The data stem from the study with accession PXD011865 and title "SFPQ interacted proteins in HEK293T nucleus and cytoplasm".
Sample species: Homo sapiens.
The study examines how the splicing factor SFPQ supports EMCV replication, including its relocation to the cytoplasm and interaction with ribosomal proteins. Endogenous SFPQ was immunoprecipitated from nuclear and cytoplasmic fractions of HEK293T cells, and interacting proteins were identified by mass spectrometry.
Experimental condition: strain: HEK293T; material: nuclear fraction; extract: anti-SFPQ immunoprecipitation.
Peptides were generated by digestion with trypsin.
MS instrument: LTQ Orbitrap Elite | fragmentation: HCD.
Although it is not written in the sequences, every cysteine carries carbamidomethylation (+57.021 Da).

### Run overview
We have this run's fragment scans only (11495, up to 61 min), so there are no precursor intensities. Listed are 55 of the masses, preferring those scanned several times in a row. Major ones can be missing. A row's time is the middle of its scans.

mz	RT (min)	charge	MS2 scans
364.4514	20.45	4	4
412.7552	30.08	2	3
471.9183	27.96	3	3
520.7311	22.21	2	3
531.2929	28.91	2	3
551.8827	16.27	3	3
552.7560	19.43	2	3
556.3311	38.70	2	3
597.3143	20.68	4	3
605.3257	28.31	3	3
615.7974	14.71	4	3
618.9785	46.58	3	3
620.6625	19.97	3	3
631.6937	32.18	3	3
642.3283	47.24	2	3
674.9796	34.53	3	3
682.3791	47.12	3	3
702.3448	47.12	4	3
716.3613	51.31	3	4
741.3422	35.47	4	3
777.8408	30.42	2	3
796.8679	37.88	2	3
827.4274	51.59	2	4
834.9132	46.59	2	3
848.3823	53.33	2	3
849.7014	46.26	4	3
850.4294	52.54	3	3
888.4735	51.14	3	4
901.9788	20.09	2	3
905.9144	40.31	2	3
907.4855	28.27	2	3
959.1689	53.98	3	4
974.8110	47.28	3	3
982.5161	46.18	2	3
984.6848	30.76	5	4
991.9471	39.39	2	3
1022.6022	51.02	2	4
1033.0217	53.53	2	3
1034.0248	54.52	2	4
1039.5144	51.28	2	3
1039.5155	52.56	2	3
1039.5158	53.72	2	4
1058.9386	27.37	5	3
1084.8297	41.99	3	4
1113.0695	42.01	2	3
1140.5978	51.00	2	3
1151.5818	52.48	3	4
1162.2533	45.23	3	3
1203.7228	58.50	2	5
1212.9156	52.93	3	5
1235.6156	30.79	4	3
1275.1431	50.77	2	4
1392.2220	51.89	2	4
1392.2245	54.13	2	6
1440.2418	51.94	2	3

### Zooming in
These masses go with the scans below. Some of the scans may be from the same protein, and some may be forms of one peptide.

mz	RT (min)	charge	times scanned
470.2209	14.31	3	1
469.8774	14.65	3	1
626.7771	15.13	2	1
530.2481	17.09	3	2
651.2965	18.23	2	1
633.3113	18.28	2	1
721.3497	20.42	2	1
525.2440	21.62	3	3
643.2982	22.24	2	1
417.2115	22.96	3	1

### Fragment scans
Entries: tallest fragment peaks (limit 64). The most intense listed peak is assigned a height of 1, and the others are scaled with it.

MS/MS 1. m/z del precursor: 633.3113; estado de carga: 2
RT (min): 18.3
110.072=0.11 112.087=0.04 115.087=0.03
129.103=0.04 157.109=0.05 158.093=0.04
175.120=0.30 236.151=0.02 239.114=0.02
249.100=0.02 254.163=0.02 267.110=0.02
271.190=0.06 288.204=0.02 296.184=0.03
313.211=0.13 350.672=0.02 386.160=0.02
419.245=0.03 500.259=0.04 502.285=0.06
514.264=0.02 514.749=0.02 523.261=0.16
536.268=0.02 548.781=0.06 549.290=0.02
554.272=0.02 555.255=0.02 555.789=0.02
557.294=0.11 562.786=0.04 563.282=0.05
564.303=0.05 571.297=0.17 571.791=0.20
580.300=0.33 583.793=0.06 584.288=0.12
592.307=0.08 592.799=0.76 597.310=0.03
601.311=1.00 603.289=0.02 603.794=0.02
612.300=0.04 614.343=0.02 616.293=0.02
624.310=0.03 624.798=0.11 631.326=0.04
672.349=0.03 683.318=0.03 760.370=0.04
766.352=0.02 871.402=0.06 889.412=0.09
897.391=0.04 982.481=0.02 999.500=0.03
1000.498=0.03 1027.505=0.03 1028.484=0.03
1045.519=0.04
Likeliest peptide: RREEEM(ox)MIR (95%); else RREEEMM(ox)IR (5%)
These differ only in where the modification sits.
Source protein: Splicing factor, proline- and glutamine-rich (SFPQ, P23246)
Peak identities under the best match:
mz,ion
112.09,immonium R-NH3
157.11,y1-H2O
158.09,y1-NH3
175.12,y1
288.20,y2
296.18,b2-NH3
313.21,b2
350.67,b5++
419.25,y3
502.29,y4-CH4SO
523.26,y8-CH4SO++
554.27,b4-NH3
555.26,y8++
571.30,b4
601.31,prec-CH4SO++
624.31,prec-H2O++
624.80,prec-NH3++
631.33,y5-CH4SO
683.32,b5-NH3
760.37,y6-CH4SO
889.41,y7-CH4SO
1027.51,b8-CH4SO
1045.52,y8-CH4SO

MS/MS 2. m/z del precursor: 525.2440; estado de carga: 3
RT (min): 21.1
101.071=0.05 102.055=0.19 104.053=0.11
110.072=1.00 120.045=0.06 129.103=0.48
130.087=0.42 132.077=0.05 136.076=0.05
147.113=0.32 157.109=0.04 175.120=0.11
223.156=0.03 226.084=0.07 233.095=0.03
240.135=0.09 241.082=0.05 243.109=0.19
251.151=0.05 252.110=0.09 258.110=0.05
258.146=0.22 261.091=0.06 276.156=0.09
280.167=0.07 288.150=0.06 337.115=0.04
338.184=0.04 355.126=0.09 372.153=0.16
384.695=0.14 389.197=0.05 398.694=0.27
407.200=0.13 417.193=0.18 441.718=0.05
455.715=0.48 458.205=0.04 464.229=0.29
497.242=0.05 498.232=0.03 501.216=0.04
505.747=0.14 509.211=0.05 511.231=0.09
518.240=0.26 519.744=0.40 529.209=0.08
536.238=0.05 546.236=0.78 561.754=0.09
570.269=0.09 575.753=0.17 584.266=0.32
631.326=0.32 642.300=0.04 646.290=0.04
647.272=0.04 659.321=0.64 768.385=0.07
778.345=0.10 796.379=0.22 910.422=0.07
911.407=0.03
Likeliest peptide: RMEELHNQEMQ(deam)K (99%)
Source protein: Splicing factor, proline- and glutamine-rich (SFPQ, P23246)
Peak identities:
mz,ion
101.07,immonium Q
102.06,immonium E
104.05,immonium M
110.07,immonium H
129.10,y1-H2O
130.09,y1-NH3
147.11,y1
223.16,int LH-CO
233.10,int ME-CO
243.11,int NQ
251.15,int LH
252.11,int HN
258.11,int QE
258.15,y2-H2O
261.09,int ME
276.16,y2
288.15,b2
372.15,int NQE
389.20,a3
398.69,b6++
407.20,y3
417.19,b3
455.72,b7++
458.21,y7++
509.21,int HNQE
511.23,b8-NH3++
518.24,a4
519.74,b8++
529.21,b4-NH3
536.24,y4
546.24,b4
570.27,y9-H2O++
575.75,b9-NH3++
584.27,b9++
631.33,a5
642.30,b5-NH3
646.29,y5-H2O
647.27,y5-NH3
659.32,b5
768.39,a6
778.35,y6
796.38,b6
910.42,b7

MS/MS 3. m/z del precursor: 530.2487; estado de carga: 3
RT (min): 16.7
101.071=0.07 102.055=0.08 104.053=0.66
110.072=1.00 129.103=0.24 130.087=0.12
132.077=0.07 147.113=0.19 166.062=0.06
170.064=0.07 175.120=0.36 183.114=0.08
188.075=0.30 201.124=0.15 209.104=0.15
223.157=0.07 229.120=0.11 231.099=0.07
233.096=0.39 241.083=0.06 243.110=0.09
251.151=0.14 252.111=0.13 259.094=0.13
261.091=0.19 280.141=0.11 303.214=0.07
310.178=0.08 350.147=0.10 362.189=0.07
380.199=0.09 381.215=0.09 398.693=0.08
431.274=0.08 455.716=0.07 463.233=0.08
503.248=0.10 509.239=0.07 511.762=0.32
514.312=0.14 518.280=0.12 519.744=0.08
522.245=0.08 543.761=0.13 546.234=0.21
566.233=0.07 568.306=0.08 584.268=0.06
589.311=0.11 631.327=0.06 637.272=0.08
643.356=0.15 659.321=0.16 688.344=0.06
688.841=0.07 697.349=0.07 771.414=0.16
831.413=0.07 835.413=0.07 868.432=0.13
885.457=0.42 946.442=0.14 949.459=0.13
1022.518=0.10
Likeliest peptide: RMEELHNQEM(ox)QK (45%); else MEELHNQEM(ox)QKR (40%)
More than one sequence is compatible with the scan.
Source protein: Splicing factor, proline- and glutamine-rich (SFPQ, P23246), if the peptide is right
Peak identities under the best match:
mz,ion
101.07,immonium Q
102.06,immonium E
104.05,immonium M
110.07,immonium H
129.10,y1-H2O
130.09,y1-NH3
147.11,y1
398.69,b6++
455.72,b7++
509.24,int EELH
519.74,b8++
546.23,b4
584.27,b9++
631.33,a5
659.32,b5

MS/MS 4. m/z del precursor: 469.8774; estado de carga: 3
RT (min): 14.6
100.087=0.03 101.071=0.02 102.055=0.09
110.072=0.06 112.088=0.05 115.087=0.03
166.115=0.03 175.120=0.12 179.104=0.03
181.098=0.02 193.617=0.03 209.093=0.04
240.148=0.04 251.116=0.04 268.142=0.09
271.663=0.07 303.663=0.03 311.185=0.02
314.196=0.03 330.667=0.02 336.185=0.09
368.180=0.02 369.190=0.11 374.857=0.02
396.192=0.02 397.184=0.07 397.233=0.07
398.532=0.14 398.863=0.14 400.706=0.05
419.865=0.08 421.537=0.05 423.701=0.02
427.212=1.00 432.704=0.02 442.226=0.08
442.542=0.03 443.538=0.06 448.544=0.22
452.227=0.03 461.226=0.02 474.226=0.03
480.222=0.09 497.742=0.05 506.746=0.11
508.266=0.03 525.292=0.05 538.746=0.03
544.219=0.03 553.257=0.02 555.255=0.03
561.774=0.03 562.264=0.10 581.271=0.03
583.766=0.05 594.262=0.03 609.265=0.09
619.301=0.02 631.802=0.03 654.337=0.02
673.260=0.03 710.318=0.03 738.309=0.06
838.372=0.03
Likeliest peptide: (pyro)-QREM(ox)EEQM(ox)RR (99%)
Source protein: Splicing factor, proline- and glutamine-rich (SFPQ, P23246)
Peak identities:
mz,ion
101.07,immonium Q
102.06,immonium E
112.09,immonium R-NH3
166.12,y2++
175.12,y1
240.15,a2
251.12,b2-NH3
268.14,b2
271.66,y4-CH4SO++
303.66,y4++
314.20,y2-NH3
336.19,y5-CH4SO++
368.18,y5++
369.19,a3
397.18,b3
400.71,y6-CH4SO++
423.70,y6-H2O++
432.70,y6++
448.54,prec-CH4SO+++
461.23,y3-NH3
480.22,b4-CH4SO
544.22,b4
609.27,b5-CH4SO
673.26,b5
738.31,b6-CH4SO

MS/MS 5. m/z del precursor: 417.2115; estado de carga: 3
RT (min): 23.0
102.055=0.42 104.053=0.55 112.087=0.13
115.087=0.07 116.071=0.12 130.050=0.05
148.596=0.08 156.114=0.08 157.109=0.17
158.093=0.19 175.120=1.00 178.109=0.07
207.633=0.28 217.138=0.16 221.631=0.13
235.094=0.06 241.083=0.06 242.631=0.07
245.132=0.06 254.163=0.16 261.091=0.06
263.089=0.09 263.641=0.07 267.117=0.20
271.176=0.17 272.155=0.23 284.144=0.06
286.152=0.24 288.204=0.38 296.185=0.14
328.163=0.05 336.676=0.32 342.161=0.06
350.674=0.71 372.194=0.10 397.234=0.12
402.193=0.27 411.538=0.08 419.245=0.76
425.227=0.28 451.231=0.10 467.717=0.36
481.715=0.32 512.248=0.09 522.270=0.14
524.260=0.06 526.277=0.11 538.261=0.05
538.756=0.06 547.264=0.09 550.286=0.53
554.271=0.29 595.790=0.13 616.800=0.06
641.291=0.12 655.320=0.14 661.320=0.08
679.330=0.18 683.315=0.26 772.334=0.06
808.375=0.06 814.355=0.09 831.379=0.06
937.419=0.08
Relative to scan 1, this peptide measures about 16.00 Da lighter. Shared peaks include scan 1's b5++, y1, y2 and y3. Moved by the same mass, divided by the ion's charge: that scan's y8++ to 547.26.
Likeliest peptide: RREEEMMIR (99%)
Source protein: Splicing factor, proline- and glutamine-rich (SFPQ, P23246)
Peak identities:
mz,ion
102.06,immonium E
104.05,immonium M
112.09,immonium R-NH3
148.60,b2-NH3++
157.11,b2++
158.09,y1-NH3
175.12,y1
217.14,int MI-CO
221.63,b3++
235.09,int MM-CO
245.13,int MI
261.09,int EM
263.09,int MM
271.18,y2-NH3
286.15,b4++
288.20,y2
296.19,b2-NH3
342.16,b5-NH3++
350.67,b5++
411.54,prec-NH3+++
419.25,y3
425.23,b3-NH3
481.72,b7++
538.26,b8++
547.26,y8++
550.29,y4
554.27,b4-NH3
661.32,y5-H2O
679.33,y5
683.32,b5-NH3
808.38,y6
814.36,b6-NH3
831.38,b6
937.42,y7

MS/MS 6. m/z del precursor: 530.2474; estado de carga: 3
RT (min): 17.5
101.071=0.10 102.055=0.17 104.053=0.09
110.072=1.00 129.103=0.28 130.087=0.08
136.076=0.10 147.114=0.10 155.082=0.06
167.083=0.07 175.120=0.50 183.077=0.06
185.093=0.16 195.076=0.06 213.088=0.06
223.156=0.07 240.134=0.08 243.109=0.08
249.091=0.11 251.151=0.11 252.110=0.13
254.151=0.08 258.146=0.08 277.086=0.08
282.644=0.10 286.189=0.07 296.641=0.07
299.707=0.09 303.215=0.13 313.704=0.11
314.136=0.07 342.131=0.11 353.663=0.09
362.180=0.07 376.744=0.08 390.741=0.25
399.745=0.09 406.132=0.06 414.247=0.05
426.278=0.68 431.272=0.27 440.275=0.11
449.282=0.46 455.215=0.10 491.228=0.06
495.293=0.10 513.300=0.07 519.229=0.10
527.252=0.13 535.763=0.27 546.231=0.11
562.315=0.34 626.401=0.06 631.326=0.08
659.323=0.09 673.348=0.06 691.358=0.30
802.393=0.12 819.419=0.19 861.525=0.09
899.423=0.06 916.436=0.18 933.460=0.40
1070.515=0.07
Likeliest peptide: M(ox)EELHNQEMQKR (99%)
Source protein: Splicing factor, proline- and glutamine-rich (SFPQ, P23246)
Peak identities:
mz,ion
101.07,immonium Q
102.06,immonium E
104.05,immonium M
110.07,immonium H
175.12,y1
213.09,b2-CH4SO
223.16,int LH-CO
243.11,int NQ
249.09,a2
251.15,int LH
252.11,int HN
277.09,b2
286.19,y2-NH3
303.22,y2
342.13,b3-CH4SO
406.13,b3
414.25,y3-NH3
431.27,y3
455.22,b4-CH4SO
527.25,y8-NH3++
535.76,y8++
562.32,y4
673.35,y5-H2O
691.36,y5
802.39,y6-NH3
819.42,y6
916.44,y7-NH3
933.46,y7
1070.52,y8

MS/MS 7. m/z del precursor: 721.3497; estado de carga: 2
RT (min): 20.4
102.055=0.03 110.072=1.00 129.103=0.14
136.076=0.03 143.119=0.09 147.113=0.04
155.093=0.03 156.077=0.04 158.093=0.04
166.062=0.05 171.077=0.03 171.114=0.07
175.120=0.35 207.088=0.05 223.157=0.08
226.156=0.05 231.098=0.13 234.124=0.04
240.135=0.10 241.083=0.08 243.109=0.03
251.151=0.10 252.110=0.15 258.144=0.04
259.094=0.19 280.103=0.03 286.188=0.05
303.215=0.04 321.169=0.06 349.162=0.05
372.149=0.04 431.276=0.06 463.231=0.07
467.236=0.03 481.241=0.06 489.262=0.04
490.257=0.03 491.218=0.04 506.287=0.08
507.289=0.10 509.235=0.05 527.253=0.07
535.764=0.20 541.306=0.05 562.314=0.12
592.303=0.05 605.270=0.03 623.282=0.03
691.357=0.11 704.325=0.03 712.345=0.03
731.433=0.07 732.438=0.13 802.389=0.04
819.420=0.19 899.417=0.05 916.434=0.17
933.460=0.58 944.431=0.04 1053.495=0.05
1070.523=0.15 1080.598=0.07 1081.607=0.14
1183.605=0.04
Relative to scan 6, the neutral mass is about 147.04 Da lighter. Shared peaks include scan 6's y2, y3, y4, y5, y6, y7, y8 and y8++. Moved by the same mass: scan 6's b3 to 259.09 (b2 here).
Likeliest peptide: EELHNQEMQKR (99%)
Source protein: Splicing factor, proline- and glutamine-rich (SFPQ, P23246)
Peak identities:
mz,ion
102.06,a1
110.07,immonium H
158.09,y1-NH3
175.12,y1
223.16,int LH-CO
231.10,a2
241.08,b2-H2O
243.11,int NQ
251.15,int LH
252.11,int HN
259.09,b2
286.19,y2-NH3
303.22,y2
431.28,y3
467.24,y7++
481.24,a4
509.24,b4
527.25,y8-NH3++
535.76,y8++
562.31,y4
592.30,y9++
605.27,b5-H2O
623.28,b5
691.36,y5
712.35,prec-H2O++
802.39,y6-NH3
819.42,y6
916.43,y7-NH3
933.46,y7
1053.50,y8-NH3
1070.52,y8
1183.61,y9

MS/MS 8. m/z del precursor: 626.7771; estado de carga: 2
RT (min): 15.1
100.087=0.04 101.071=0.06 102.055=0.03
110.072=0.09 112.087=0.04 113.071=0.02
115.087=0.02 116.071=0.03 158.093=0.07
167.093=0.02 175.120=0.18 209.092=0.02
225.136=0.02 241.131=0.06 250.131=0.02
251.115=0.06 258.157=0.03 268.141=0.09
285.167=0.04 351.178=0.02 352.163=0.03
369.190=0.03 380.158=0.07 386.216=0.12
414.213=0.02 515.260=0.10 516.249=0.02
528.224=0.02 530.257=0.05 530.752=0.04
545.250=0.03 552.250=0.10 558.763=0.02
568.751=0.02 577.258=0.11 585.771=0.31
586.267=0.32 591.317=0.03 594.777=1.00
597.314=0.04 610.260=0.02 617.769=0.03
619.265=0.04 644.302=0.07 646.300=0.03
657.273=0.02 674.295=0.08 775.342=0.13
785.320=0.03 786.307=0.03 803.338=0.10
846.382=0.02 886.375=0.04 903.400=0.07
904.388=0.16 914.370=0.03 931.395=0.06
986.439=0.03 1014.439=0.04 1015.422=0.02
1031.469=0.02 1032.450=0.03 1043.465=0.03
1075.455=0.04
Likeliest peptide: QREMEEQM(ox)R (99%)
Source protein: Splicing factor, proline- and glutamine-rich (SFPQ, P23246)
Peak identities:
mz,ion
101.07,a1
102.06,immonium E
112.09,immonium R-NH3
158.09,y1-NH3
175.12,y1
258.16,y2-CH4SO
268.14,b2-NH3
285.17,b2
386.22,a3
414.21,b3
515.26,y4-CH4SO
528.22,b4-NH3
545.25,b4
594.78,prec-CH4SO++
617.77,prec-H2O++
644.30,y5-CH4SO
646.30,a5
657.27,b5-NH3
674.30,b5
775.34,a6
785.32,b6-H2O
786.31,b6-NH3
803.34,b6
903.40,a7
904.39,y7-CH4SO
914.37,b7-NH3
931.40,b7
1014.44,b8-CH4SO

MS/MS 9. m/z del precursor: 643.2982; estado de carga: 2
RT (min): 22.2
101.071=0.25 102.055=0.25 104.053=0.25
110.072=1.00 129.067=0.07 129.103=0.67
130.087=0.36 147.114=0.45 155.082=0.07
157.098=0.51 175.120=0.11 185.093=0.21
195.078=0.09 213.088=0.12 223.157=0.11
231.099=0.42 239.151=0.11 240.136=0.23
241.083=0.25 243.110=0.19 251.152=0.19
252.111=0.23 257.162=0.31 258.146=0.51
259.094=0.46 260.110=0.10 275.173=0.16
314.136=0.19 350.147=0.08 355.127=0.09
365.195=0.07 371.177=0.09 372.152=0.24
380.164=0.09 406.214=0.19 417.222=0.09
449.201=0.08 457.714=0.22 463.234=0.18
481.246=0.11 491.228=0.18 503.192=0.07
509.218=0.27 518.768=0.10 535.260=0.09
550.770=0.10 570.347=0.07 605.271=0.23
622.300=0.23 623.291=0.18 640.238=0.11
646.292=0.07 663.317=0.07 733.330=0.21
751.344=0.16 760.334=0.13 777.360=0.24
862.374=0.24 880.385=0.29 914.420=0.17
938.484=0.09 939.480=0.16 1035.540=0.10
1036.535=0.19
Compared with scan 7, this peptide measures about 156.10 Da lighter. Recurring here: that scan's b2. Shifted by that mass: scan 7's y2 to 147.11 (y1 here), y3 to 275.17 (y2 here), y4 to 406.21 (y3 here), y5 to 535.26 (y4 here), y6 to 663.32 (y5 here).
Likeliest peptide: EELHNQEMQK (99%)
Source protein: Splicing factor, proline- and glutamine-rich (SFPQ, P23246)
Peak identities:
mz,ion
101.07,immonium Q
102.06,a1
104.05,immonium M
110.07,immonium H
129.10,y1-H2O
130.09,y1-NH3
147.11,y1
223.16,int LH-CO
231.10,a2
241.08,b2-H2O
243.11,int NQ
251.15,int LH
252.11,int HN
257.16,y2-H2O
258.15,y2-NH3
259.09,b2
260.11,int MQ
275.17,y2
365.20,int LHN
372.15,int NQE
406.21,y3
449.20,y7-NH3++
457.71,y7++
491.23,b4-H2O
503.19,int NQEM
535.26,y4
605.27,b5-H2O
646.29,y5-NH3
663.32,y5
733.33,b6-H2O
751.34,b6
760.33,y6-NH3
777.36,y6
862.37,b7-H2O
880.39,b7
914.42,y7

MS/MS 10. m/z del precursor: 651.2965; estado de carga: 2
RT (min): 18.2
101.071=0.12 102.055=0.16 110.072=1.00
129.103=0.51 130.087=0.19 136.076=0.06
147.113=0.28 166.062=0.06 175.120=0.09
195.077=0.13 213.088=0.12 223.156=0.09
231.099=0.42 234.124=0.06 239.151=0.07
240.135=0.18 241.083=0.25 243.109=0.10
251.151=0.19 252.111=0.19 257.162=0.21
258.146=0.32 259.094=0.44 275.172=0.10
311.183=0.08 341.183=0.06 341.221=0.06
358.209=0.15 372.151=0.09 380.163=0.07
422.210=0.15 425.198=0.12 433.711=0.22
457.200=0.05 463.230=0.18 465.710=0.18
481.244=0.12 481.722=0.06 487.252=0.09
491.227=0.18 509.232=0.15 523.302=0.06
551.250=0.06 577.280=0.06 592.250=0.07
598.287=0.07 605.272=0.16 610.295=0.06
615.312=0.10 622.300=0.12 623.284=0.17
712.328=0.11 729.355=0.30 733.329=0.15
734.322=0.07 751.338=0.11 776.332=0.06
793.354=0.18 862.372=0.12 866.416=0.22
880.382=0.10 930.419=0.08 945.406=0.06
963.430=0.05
Relative to scan 9, the neutral mass is about 16.00 Da heavier. Shared peaks include scan 9's b2, b6, b7, y1 and y2. Moved by the same mass, divided by the ion's charge: scan 9's y3 to 422.21, y4 to 551.25, y6 to 793.35, y7 to 930.42, y7++ to 465.71.
Likeliest peptide: EELHNQEM(ox)QK (99%)
Source protein: Splicing factor, proline- and glutamine-rich (SFPQ, P23246)
Peak identities:
mz,ion
101.07,immonium Q
102.06,a1
110.07,immonium H
129.10,y1-H2O
130.09,y1-NH3
147.11,y1
223.16,int LH-CO
231.10,a2
241.08,b2-H2O
243.11,int NQ
251.15,int LH
252.11,int HN
257.16,y2-H2O
258.15,y2-NH3
259.09,b2
275.17,y2
358.21,y3-CH4SO
372.15,int NQE
422.21,y3
433.71,y7-CH4SO++
457.20,y7-NH3++
465.71,y7++
481.24,a4
487.25,y4-CH4SO
491.23,b4-H2O
509.23,b4
551.25,y4
605.27,b5-H2O
615.31,y5-CH4SO
623.28,b5
729.36,y6-CH4SO
733.33,b6-H2O
734.32,b6-NH3
751.34,b6
776.33,y6-NH3
793.35,y6
862.37,b7-H2O
866.42,y7-CH4SO
880.38,b7
930.42,y7

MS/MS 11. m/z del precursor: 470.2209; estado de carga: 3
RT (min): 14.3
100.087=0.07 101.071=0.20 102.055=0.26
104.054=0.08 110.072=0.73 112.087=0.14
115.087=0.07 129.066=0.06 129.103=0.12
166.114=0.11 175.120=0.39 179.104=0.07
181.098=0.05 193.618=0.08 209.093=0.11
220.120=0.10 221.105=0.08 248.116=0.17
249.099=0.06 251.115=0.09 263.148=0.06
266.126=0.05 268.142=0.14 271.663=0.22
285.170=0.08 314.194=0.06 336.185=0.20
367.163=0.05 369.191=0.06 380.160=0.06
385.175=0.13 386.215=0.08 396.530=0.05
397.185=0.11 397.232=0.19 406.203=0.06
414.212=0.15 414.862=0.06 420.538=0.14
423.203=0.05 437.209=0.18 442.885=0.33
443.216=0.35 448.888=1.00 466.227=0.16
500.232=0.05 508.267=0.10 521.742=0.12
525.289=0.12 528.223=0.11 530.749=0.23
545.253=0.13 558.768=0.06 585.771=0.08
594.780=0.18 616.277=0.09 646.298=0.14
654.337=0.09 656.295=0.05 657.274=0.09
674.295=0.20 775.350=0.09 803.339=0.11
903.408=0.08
Compared with scan 4, the neutral mass is about 1.03 Da heavier. Recurring here: that scan's y1 and y2++. Shifted by that mass: that scan's b4 to 545.25, b5 to 674.30.
Likeliest peptide: QREMEEQM(ox)RR (99%)
Source protein: Splicing factor, proline- and glutamine-rich (SFPQ, P23246)
Peak identities:
mz,ion
101.07,a1
102.06,immonium E
104.05,immonium M
112.09,immonium R-NH3
166.11,y2++
175.12,y1
268.14,b2-NH3
285.17,b2
314.19,y2-NH3
386.22,a3
397.19,b3-NH3
414.21,b3
448.89,prec-CH4SO+++
528.22,b4-NH3
545.25,b4
646.30,a5
657.27,b5-NH3
674.30,b5
775.35,a6
803.34,b6

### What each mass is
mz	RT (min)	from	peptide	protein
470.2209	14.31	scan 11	QREMEEQM(ox)RR	SFPQ
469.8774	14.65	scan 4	(pyro)-QREM(ox)EEQM(ox)RR	SFPQ
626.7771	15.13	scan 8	QREMEEQM(ox)R	SFPQ
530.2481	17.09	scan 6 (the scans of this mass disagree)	M(ox)EELHNQEMQKR	SFPQ
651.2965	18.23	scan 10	EELHNQEM(ox)QK	SFPQ
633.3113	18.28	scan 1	RREEEM(ox)MIR (site uncertain)	SFPQ
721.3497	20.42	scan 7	EELHNQEMQKR	SFPQ
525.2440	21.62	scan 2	RMEELHNQEMQ(deam)K	SFPQ
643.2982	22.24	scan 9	EELHNQEMQK	SFPQ
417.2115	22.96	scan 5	RREEEMMIR	SFPQ

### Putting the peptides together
- Scans 1, 2, 4, 5, 6, 7, 8, 9, 10 and 11: 7 peptides of Splicing factor, proline- and glutamine-rich (SFPQ, P23246). These scans cover residues 548-560 and 573-591 of its 707 residues. Scan 3 may belong here too.